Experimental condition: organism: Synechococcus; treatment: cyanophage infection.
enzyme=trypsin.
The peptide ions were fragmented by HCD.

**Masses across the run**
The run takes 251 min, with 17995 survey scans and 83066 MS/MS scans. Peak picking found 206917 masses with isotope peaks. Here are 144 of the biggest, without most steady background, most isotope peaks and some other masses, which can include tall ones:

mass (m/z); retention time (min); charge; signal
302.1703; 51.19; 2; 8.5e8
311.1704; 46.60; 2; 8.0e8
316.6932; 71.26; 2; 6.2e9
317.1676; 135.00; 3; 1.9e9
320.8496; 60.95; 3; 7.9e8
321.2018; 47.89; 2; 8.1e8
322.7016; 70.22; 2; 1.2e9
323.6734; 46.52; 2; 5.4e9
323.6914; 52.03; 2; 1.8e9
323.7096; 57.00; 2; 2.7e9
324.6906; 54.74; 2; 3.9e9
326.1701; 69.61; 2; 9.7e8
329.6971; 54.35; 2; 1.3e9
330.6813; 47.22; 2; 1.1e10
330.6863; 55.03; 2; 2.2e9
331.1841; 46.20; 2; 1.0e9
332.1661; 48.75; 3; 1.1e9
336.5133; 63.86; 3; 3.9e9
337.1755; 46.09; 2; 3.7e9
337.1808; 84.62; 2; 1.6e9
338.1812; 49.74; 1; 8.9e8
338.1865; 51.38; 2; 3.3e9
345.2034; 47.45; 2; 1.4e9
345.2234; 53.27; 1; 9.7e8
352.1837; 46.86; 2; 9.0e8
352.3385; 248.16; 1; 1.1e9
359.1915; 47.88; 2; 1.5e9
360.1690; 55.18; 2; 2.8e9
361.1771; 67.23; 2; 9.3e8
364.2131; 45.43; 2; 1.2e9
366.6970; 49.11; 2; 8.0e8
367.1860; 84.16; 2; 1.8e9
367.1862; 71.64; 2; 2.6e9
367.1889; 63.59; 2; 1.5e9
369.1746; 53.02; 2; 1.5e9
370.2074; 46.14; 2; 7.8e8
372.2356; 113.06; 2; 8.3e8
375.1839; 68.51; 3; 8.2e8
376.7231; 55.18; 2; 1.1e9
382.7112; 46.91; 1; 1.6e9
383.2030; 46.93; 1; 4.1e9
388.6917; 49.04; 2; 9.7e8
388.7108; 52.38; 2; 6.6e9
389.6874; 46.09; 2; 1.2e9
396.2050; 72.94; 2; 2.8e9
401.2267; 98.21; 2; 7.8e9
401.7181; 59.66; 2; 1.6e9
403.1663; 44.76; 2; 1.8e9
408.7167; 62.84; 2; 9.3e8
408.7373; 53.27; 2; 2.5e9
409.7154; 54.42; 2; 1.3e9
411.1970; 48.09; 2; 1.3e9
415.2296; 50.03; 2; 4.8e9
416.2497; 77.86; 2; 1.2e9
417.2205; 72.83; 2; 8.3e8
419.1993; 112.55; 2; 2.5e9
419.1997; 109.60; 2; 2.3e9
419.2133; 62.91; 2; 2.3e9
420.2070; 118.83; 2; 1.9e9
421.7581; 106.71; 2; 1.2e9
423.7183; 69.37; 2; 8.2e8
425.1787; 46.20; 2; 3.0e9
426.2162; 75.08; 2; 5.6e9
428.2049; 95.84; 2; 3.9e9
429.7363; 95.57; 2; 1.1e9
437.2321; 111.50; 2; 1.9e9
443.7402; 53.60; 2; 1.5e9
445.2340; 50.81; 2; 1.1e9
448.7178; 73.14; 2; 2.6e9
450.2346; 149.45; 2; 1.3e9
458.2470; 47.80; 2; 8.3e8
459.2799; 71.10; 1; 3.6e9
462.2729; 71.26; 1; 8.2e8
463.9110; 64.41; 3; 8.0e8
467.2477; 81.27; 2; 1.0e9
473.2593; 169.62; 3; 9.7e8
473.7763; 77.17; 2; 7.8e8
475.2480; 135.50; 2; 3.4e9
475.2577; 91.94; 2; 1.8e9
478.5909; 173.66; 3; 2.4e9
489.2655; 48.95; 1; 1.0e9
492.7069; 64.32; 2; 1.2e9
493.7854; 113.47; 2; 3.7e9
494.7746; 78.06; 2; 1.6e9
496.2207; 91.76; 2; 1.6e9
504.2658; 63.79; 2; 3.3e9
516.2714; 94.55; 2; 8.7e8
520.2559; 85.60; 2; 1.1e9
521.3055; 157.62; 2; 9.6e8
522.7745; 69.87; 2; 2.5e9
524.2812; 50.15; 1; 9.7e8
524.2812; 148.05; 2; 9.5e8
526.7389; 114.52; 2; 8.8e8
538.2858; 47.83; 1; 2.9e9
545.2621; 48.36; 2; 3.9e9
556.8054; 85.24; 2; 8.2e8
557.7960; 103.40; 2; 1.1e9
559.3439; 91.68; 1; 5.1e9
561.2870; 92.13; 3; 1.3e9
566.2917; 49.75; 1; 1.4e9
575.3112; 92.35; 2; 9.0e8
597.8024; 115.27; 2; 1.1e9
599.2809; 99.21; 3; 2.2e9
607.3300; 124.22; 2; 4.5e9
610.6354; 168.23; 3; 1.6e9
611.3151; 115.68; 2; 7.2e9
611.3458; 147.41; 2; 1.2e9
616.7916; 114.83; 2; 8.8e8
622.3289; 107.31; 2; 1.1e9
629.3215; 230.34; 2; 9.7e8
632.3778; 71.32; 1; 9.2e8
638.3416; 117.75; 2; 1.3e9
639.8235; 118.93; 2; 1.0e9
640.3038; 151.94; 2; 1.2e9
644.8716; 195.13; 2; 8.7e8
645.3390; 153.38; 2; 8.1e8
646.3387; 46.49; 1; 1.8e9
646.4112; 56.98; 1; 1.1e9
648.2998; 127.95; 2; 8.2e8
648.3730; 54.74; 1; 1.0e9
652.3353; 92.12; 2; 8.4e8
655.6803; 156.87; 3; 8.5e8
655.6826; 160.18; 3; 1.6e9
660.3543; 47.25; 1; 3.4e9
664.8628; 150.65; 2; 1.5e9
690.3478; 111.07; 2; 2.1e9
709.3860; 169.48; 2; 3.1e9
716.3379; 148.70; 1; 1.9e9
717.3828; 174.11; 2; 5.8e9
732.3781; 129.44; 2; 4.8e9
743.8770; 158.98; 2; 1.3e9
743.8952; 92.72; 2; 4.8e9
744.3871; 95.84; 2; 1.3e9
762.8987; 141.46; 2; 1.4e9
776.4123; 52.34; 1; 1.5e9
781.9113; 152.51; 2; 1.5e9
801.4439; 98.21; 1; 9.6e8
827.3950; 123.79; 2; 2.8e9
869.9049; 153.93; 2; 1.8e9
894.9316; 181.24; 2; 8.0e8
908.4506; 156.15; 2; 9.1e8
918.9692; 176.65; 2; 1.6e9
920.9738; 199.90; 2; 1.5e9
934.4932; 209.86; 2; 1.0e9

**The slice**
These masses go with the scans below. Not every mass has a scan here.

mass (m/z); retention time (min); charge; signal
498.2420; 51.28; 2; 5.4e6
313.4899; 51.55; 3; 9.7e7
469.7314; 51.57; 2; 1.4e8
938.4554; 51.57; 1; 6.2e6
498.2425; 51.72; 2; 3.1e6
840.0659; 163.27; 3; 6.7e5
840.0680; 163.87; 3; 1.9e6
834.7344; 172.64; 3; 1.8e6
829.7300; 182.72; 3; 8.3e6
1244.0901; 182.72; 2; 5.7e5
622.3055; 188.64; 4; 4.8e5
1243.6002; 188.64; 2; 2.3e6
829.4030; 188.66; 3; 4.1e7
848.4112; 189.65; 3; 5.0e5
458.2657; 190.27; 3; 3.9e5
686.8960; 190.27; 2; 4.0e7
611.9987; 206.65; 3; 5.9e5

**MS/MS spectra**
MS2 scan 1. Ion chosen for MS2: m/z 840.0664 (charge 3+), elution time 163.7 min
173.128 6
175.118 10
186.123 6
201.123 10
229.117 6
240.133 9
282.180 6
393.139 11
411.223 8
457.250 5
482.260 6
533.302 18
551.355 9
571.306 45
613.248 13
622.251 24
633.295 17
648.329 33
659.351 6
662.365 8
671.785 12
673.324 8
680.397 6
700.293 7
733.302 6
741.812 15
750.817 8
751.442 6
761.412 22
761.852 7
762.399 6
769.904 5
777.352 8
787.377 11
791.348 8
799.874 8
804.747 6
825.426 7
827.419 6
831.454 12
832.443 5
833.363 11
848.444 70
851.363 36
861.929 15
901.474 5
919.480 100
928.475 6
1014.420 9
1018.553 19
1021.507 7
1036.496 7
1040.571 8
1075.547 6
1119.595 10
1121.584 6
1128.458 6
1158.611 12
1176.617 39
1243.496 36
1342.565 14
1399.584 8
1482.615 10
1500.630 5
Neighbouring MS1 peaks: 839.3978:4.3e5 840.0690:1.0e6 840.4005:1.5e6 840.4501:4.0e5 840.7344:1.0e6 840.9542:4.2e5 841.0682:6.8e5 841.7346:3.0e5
Peptide: RPESYW[Dioxidation]YNDVGTVASIDTSGIR
Confidence: 0.90
Peak annotations: y1 = 175.118, y5 = 533.302, y6 = 648.329, y7 = 761.412, y8 = 848.444, y9 = 919.480, y10 = 1018.553, y11 = 1119.595, y12 = 1176.617, b5 = 633.295, b6 = 851.363, b7 = 1014.420, b9 = 1243.496, b9++ = 622.251, b10 = 1342.565, b10++ = 671.785, b11 = 1399.584, b11++ = 700.293, b12 = 1500.630, b12++ = 750.817, y9-H2O = 901.474, y12-H2O = 1158.611, b9-H2O++ = 613.248, b12-H2O = 1482.615, b12-H2O++ = 741.812, b13-H2O++ = 791.348, TV-CO internal = 173.128, TV internal = 201.123, ID internal = 229.117, YND internal = 393.139

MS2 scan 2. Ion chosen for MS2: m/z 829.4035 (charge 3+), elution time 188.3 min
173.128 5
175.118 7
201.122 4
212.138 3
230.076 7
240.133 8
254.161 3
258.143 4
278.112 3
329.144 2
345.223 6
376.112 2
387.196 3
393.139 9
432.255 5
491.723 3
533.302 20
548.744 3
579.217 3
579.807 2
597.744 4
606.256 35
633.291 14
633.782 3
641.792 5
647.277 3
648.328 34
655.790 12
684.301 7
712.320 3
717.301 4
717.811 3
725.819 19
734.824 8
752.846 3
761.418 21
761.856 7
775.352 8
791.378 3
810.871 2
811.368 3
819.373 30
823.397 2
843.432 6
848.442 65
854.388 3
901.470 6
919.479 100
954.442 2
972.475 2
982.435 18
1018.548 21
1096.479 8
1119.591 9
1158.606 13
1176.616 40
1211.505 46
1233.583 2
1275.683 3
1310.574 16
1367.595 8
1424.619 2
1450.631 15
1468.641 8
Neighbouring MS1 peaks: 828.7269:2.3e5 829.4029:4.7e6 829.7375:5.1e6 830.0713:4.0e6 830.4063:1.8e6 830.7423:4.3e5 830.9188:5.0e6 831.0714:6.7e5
Relative to scan 1, this peptide measures about 31.99 Da lighter. Shared peaks include scan 1's y5, y6, y7, y8, y9, y10, y11 and y12. Moved by the same mass, divided by the ion's charge: scan 1's b6 to 819.373, b7 to 982.435, b9 to 1211.505, b9++ to 606.256, b10 to 1310.574.
Peptide: RPESYWYNDVGTVASIDTSGIR
Confidence: 0.99
Peak annotations: y1 = 175.118, y3 = 345.223, y4 = 432.255, y5 = 533.302, y6 = 648.328, y7 = 761.418, y8 = 848.442, y9 = 919.479, y10 = 1018.548, y11 = 1119.591, y12 = 1176.616, y13 = 1275.683, b2 = 254.161, b5 = 633.291, b6 = 819.373, b7 = 982.435, b7++ = 491.723, b8 = 1096.479, b8++ = 548.744, b9 = 1211.505, b9++ = 606.256, b10 = 1310.574, b10++ = 655.790, b11 = 1367.595, b11++ = 684.301, b12 = 1468.641, b12++ = 734.824, y9-H2O = 901.470, y12-H2O = 1158.606, y12-H2O++ = 579.807, b9-NH3++ = 597.744, b10-NH3++ = 647.277, b12-H2O = 1450.631, b12-H2O++ = 725.819, b13-H2O++ = 775.352, b14-H2O++ = 810.871, b14-NH3++ = 811.368, b15-H2O++ = 854.388, a6 = 791.378, a7 = 954.442, p-H2O+++ = 823.397, TV-CO internal = 173.128, TV internal = 201.122, ND internal = 230.076, VGT-H2O internal = 240.133, VGT internal = 258.143, YN internal = 278.112, NDV internal = 329.144, YND internal = 393.139, WYND internal = 579.217

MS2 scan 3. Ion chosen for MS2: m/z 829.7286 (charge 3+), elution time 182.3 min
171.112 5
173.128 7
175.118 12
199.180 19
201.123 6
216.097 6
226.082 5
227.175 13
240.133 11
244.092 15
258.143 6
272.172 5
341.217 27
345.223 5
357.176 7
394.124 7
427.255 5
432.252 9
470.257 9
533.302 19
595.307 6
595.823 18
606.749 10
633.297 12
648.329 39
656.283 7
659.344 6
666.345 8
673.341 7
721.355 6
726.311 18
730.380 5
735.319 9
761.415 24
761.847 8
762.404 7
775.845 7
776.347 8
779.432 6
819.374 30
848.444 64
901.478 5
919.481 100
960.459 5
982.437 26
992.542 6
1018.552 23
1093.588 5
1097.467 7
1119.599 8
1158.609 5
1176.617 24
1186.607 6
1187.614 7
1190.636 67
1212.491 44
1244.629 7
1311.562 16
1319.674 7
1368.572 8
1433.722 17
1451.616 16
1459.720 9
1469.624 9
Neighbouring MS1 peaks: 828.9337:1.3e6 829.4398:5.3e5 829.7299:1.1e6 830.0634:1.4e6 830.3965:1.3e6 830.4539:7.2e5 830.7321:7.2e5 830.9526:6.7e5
Against scan 2, this peptide measures about 0.98 Da heavier. Shared peaks include scan 2's y5, y6, y7, y8, y9, y10, y11 and y12. Moved by the same mass, divided by the ion's charge: that scan's b8 to 1097.467, b9 to 1212.491, b9++ to 606.749, b10 to 1311.562, b10++ to 656.283.
Peptide: RPESYWYN[Deamidated]DVGTVASIDTSGIR
Confidence: 0.99
Peak annotations: y1 = 175.118, y3 = 345.223, y4 = 432.252, y5 = 533.302, y6 = 648.329, y7 = 761.415, y8 = 848.444, y9 = 919.481, y10 = 1018.552, y11 = 1119.599, y12 = 1176.617, b5 = 633.297, b6 = 819.374, b7 = 982.437, b8 = 1097.467, b9 = 1212.491, b9++ = 606.749, b10 = 1311.562, b10++ = 656.283, b11 = 1368.572, b12 = 1469.624, b12++ = 735.319, y9-H2O = 901.478, y12-H2O = 1158.609, b12-H2O = 1451.616, b12-H2O++ = 726.311, b13-H2O++ = 775.845, VA internal = 171.112, TV-CO internal = 173.128, TV internal = 201.123, VGT-H2O internal = 240.133, VGT internal = 258.143, YN[Deamidated]D internal = 394.124, b13-H2O++ isotope = 776.347

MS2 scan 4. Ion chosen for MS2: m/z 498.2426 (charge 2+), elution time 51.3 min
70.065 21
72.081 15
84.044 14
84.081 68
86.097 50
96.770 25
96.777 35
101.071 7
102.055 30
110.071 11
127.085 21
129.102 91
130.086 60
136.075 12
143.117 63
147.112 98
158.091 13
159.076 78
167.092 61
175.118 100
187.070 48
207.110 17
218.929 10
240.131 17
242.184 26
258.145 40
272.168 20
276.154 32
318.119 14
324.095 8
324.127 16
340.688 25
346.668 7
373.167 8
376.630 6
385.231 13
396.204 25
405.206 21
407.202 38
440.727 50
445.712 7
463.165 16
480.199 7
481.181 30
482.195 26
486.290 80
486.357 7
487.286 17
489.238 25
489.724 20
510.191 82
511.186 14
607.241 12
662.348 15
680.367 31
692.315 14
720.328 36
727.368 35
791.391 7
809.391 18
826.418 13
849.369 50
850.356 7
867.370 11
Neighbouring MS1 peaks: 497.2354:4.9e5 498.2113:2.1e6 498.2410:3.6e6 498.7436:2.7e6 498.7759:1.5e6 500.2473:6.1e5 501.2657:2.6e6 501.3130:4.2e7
Peptide: DAEH[Carbamidomethyl]PIEK
Confidence: 0.75
Peak annotations: y1 = 147.112, y2 = 276.154, y4 = 486.290, y5 = 680.367, y5++ = 340.688, y6++ = 405.206, y7++ = 440.727, b2 = 187.070, b4 = 510.191, b5 = 607.241, b6 = 720.328, b7 = 849.369, y1-H2O = 129.102, y1-NH3 = 130.086, y2-H2O = 258.145, y6-H2O++ = 396.204, a2 = 159.076, a4 = 482.195, p-H2O++ = 489.238, p-NH3++ = 489.724, EH[Carbamidomethyl] internal = 324.127, imm. P = 70.065, imm. E-H2O = 84.044, imm. K-NH3 = 84.081, imm. L/I = 86.097, imm. E = 102.055, imm. H = 110.071

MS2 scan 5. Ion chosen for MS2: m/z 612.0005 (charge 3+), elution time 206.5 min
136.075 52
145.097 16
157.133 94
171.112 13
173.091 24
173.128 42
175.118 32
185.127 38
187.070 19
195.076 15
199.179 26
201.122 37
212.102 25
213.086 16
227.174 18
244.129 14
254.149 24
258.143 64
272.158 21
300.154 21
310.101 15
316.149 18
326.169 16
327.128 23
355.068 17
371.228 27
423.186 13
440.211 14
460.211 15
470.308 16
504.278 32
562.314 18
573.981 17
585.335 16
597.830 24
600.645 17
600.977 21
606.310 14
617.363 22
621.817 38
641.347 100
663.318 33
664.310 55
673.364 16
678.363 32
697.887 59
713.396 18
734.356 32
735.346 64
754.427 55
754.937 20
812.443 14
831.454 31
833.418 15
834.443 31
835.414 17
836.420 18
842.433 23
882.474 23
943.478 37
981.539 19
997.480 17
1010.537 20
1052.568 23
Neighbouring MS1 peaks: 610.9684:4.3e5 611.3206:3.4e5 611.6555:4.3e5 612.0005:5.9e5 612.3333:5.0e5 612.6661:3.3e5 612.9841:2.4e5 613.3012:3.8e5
Peptide: NPDLLSAIQQHISIER
Confidence: 0.99
Peak annotations: y1 = 175.118, y4 = 504.278, y5 = 617.363, y6 = 754.427, y7 = 882.474, y8 = 1010.537, y9++ = 562.314, y10++ = 597.830, y11++ = 641.347, y12++ = 697.887, y15+++ = 573.981, b2 = 212.102, b3 = 327.128, b4 = 440.211, y4-NH3++ = 244.129, b2-NH3 = 195.076, b3-NH3 = 310.101, b4-NH3 = 423.186, LSA-H2O internal = 254.149, LSA internal = 272.158, PDL internal = 326.169

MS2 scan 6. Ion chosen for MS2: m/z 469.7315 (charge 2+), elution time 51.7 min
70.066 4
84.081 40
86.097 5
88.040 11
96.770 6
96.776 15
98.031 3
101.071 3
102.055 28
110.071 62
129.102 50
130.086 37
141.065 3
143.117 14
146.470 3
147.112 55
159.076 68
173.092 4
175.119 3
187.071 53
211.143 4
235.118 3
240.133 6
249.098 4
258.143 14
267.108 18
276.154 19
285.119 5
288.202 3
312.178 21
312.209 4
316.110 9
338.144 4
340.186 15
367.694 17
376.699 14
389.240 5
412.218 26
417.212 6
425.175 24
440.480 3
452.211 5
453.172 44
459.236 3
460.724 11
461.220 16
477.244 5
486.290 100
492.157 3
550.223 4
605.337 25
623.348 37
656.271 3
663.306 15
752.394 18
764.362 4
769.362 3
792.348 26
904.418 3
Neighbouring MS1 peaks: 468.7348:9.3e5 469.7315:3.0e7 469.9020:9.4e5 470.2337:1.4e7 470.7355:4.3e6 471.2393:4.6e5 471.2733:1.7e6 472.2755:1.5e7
Peptide: DAEHPIEK
Confidence: 0.99
Peak annotations: y1 = 147.112, y2 = 276.154, y3 = 389.240, y4 = 486.290, y5 = 623.348, y5++ = 312.178, y6 = 752.394, y6++ = 376.699, y7++ = 412.218, b2 = 187.071, b3 = 316.110, b4 = 453.172, b5 = 550.223, b6 = 663.306, b7 = 792.348, y1-H2O = 129.102, y1-NH3 = 130.086, y2-H2O = 258.143, y5-H2O = 605.337, y6-H2O++ = 367.694, a1 = 88.040, a2 = 159.076, a4 = 425.175, p-H2O++ = 460.724, p-NH3++ = 461.220, PI internal = 211.143, HP internal = 235.118, EH-H2O internal = 249.098, EH internal = 267.108, AEH internal = 338.144, PIE internal = 340.186, EHPI internal = 477.244, imm. P = 70.066, imm. K-NH3 = 84.081, imm. L/I = 86.097, imm. E = 102.055, imm. H = 110.071

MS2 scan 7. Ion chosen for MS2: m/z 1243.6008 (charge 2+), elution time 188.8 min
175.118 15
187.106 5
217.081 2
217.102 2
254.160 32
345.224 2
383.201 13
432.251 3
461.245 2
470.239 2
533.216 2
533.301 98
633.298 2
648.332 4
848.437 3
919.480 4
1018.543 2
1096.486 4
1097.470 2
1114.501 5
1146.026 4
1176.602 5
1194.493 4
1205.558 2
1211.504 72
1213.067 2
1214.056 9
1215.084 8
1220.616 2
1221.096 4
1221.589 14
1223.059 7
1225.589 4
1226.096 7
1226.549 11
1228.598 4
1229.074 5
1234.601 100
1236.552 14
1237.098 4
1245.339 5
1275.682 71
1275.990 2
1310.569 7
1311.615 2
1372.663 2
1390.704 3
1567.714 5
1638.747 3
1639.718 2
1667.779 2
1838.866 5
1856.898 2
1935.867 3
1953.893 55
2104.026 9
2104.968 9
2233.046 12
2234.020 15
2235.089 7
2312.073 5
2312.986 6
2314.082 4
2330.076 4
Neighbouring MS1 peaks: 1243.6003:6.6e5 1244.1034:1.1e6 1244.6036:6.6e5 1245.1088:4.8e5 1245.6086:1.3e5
Same neutral mass as scan 2, at another charge and at about the same time. Recurring here: scan 2's y4, y5, y6, y8, y9, y10, y12 and y13.
Peptide: RPESYWYNDVGTVASIDTSGIR
Confidence: 0.99
Peak annotations: y1 = 175.118, y3 = 345.224, y4 = 432.251, y5 = 533.301, y6 = 648.332, y8 = 848.437, y9 = 919.480, y10 = 1018.543, y12 = 1176.602, y13 = 1275.682, y14 = 1390.704, y20 = 2233.046, y21 = 2330.076, b2 = 254.160, b3 = 383.201, b4 = 470.239, b5 = 633.298, b8 = 1096.486, b9 = 1211.504, b10 = 1310.569, b13 = 1567.714, b14 = 1638.747, b16 = 1838.866, b17 = 1953.893, b21 = 2312.073, b9-NH3 = 1194.493, b17-H2O = 1935.867, p-H2O++ = 1234.601, ES internal = 217.081

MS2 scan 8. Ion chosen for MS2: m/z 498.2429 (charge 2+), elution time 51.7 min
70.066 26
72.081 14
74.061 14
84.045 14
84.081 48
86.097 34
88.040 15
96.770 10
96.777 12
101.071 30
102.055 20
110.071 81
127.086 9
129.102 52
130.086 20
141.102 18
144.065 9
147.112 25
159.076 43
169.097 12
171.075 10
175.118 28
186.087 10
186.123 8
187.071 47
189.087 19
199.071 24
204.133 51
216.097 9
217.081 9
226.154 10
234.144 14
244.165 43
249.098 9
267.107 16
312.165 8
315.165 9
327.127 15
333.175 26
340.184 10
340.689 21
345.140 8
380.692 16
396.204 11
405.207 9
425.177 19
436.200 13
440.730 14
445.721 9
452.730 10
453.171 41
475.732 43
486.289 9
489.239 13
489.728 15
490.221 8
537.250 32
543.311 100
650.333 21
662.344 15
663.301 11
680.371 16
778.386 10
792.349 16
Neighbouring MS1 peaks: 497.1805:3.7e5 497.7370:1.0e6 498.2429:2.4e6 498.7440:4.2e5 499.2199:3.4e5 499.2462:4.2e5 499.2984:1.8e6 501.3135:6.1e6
Compared with scan 6, the neutral mass is about 57.02 Da heavier. The peaks in common include scan 6's b2, b4, b6 and y1. Shifted by that mass, divided by the ion's charge: that scan's y2 to 333.175, y4 to 543.311, y5 to 680.371, y5++ to 340.689, y6++ to 405.207.
Peptide: DAEHPIE[Carbamidomethyl]K
Confidence: 0.55
Other possibilities: DAEHPIEK[Carbamidomethyl] 0.20
The peaks do not settle the modification site.
Peak annotations, taking the likeliest candidate: y1 = 147.112, y2 = 333.175, y4 = 543.311, y5 = 680.371, y5++ = 340.689, y6++ = 405.207, y7++ = 440.730, b2 = 187.071, b4 = 453.171, b6 = 663.301, y1-H2O = 129.102, y1-NH3 = 130.086, y2-H2O = 315.165, y6-H2O++ = 396.204, a1 = 88.040, a2 = 159.076, a4 = 425.177, p-H2O++ = 489.239, p-NH3++ = 489.728, EH-H2O internal = 249.098, EH internal = 267.107, imm. P = 70.066, imm. E-H2O = 84.045, imm. K-NH3 = 84.081, imm. L/I = 86.097, imm. E = 102.055, imm. H = 110.071

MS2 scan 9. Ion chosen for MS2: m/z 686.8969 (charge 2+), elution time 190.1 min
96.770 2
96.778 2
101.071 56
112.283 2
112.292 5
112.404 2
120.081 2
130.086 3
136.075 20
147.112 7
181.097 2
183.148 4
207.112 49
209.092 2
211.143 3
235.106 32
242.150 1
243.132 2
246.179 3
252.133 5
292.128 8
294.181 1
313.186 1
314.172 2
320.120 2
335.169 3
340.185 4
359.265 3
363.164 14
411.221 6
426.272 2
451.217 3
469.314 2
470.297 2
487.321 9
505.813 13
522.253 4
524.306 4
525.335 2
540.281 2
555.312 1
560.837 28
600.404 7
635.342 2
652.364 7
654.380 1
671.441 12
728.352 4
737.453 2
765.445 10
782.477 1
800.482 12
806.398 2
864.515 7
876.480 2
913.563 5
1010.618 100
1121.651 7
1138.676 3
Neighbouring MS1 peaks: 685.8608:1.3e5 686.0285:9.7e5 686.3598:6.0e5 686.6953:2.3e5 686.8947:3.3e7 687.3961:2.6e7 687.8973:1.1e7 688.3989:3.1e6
Peptide: AYQPLEAIQLVK
Confidence: 0.99
Peak annotations: y1 = 147.112, y2 = 246.179, y3 = 359.265, y4 = 487.321, y5 = 600.404, y6 = 671.441, y7 = 800.482, y8 = 913.563, y9 = 1010.618, y9++ = 505.813, y10 = 1138.676, b2 = 235.106, b3 = 363.164, y1-NH3 = 130.086, y4-H2O = 469.314, y4-NH3 = 470.297, y7-H2O = 782.477, y10-NH3 = 1121.651, y10-H2O++ = 560.837, a2 = 207.112, a3 = 335.169, PL-CO internal = 183.148, PL internal = 211.143, IQ internal = 242.150, LE internal = 243.132, YQ internal = 292.128, AIQ internal = 313.186, LEA internal = 314.172, PLE internal = 340.185, PLEA internal = 411.221, AIQL internal = 426.272, PLEAI internal = 524.306, PLEAIQ internal = 652.364, imm. Q = 101.071, imm. Y = 136.075

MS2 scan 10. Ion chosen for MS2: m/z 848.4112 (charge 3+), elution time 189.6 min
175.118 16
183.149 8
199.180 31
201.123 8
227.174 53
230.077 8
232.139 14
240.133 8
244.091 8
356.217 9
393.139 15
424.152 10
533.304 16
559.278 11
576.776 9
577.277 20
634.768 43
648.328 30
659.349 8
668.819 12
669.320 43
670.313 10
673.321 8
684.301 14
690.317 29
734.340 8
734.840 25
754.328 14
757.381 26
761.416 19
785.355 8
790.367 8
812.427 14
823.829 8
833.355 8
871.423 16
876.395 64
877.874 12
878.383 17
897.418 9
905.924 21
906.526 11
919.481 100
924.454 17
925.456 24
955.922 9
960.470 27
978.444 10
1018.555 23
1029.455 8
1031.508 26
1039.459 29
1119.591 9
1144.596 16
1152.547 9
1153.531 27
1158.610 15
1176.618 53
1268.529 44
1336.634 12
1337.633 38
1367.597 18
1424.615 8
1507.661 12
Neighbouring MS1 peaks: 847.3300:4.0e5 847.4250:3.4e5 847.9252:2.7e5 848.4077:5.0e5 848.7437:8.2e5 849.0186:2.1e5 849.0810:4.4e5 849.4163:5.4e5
Peptide: RPE[Carbamidomethyl]SYWYNDVGTVASIDTSGIR
Confidence: 0.35
Other possibilities: [Carbamidomethyl]-RPESYWYNDVGTVASIDTSGIR 0.25
The peaks do not settle the modification site.
Peak annotations, taking the likeliest candidate: y1 = 175.118, y5 = 533.304, y6 = 648.328, y7 = 761.416, y9 = 919.481, y10 = 1018.555, y11 = 1119.591, y12 = 1176.618, b5 = 690.317, b6 = 876.395, b7 = 1039.459, b9 = 1268.529, b9++ = 634.768, b10 = 1367.597, b10++ = 684.301, b11 = 1424.615, y12-H2O = 1158.610, b12-H2O = 1507.661, b12-H2O++ = 754.328, TV internal = 201.123, ND internal = 230.077, YND internal = 393.139

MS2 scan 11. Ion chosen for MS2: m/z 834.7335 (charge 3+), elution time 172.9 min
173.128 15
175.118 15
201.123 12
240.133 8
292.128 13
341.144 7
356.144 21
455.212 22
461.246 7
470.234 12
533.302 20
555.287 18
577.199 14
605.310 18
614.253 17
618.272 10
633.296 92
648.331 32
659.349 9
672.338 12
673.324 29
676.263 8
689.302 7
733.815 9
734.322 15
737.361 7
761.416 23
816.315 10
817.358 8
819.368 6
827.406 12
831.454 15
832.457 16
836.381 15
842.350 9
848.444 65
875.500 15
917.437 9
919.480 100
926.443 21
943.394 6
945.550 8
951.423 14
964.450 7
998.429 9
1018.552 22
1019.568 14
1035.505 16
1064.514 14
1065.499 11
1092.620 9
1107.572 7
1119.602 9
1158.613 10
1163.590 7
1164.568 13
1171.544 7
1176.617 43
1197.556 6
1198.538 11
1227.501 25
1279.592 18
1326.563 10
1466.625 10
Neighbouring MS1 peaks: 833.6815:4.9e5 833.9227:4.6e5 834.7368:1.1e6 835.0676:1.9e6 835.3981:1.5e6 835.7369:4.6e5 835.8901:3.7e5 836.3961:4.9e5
Relative to scan 2, this peptide measures about 15.99 Da heavier. Recurring here: that scan's y5, y6, y7, y8, y9, y10, y11 and y12. Shifted by that mass, divided by the ion's charge: that scan's b7 to 998.429, b9 to 1227.501, b9++ to 614.253, b10 to 1326.563.
Peptide: RPESYW[Oxidation]YNDVGTVASIDTSGIR
Confidence: 0.70
Peak annotations: y1 = 175.118, y5 = 533.302, y6 = 648.331, y7 = 761.416, y8 = 848.444, y9 = 919.480, y10 = 1018.552, y11 = 1119.602, y12 = 1176.617, b4 = 470.234, b5 = 633.296, b7 = 998.429, b9 = 1227.501, b9++ = 614.253, b10 = 1326.563, y12-H2O = 1158.613, y17-H2O++ = 926.443, b6-H2O = 817.358, b12-H2O = 1466.625, b12-H2O++ = 733.815, b14-NH3++ = 819.368, TV-CO internal = 173.128, TV internal = 201.123, b12-H2O++ isotope = 734.322

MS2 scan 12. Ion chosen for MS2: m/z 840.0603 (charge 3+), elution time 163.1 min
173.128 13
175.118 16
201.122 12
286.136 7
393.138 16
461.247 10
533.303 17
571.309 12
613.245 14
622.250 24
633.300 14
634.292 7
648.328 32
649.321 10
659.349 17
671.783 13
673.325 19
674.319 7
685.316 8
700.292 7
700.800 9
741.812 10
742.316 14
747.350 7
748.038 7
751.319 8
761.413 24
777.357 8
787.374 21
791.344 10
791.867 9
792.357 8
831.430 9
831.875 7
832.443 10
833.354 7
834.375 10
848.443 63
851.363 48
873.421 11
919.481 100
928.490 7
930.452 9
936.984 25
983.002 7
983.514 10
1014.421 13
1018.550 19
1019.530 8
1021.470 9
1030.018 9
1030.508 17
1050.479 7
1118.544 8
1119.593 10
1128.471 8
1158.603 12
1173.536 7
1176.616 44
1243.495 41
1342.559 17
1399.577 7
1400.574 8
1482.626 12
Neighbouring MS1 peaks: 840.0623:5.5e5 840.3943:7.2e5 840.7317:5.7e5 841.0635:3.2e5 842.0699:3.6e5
Same precursor as scan 1. Recurring here: scan 1's y5, y6, y7, y8, y9, y10, y11 and y12.
Peptide: RPESYW[Dioxidation]YNDVGTVASIDTSGIR
Confidence: 0.90
Peak annotations: y1 = 175.118, y5 = 533.303, y6 = 648.328, y7 = 761.413, y8 = 848.443, y9 = 919.481, y10 = 1018.550, y11 = 1119.593, y12 = 1176.616, b5 = 633.300, b6 = 851.363, b7 = 1014.421, b8 = 1128.471, b9 = 1243.495, b9++ = 622.250, b10 = 1342.559, b10++ = 671.783, b11 = 1399.577, b11++ = 700.292, y12-H2O = 1158.603, b6-H2O = 833.354, b9-H2O++ = 613.245, b12-H2O = 1482.626, b12-H2O++ = 741.812, b12-NH3++ = 742.316, b13-H2O++ = 791.344, p-NH3+++ = 834.375, TV-CO internal = 173.128, TV internal = 201.122, YND internal = 393.138, b11++ isotope = 700.800, b11 isotope = 1400.574

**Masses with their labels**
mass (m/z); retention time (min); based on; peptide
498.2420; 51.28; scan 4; DAEH[Carbamidomethyl]PIEK (uncertain)
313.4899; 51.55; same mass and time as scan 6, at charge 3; DAEHPIEK
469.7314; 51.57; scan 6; DAEHPIEK
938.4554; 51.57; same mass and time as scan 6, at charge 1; DAEHPIEK
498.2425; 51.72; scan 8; DAEHPIE[Carbamidomethyl]K (uncertain)
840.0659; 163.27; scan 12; RPESYW[Dioxidation]YNDVGTVASIDTSGIR
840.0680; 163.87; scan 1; RPESYW[Dioxidation]YNDVGTVASIDTSGIR
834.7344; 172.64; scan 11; RPESYW[Oxidation]YNDVGTVASIDTSGIR (uncertain)
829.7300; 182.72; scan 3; RPESYWYN[Deamidated]DVGTVASIDTSGIR
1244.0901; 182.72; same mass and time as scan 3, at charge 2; RPESYWYN[Deamidated]DVGTVASIDTSGIR
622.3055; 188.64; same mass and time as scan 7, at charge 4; RPESYWYNDVGTVASIDTSGIR
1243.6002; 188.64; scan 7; RPESYWYNDVGTVASIDTSGIR
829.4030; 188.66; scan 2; RPESYWYNDVGTVASIDTSGIR
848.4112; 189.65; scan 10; RPE[Carbamidomethyl]SYWYNDVGTVASIDTSGIR (only a guess)
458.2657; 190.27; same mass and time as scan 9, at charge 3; AYQPLEAIQLVK
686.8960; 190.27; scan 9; AYQPLEAIQLVK
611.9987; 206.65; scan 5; NPDLLSAIQQHISIER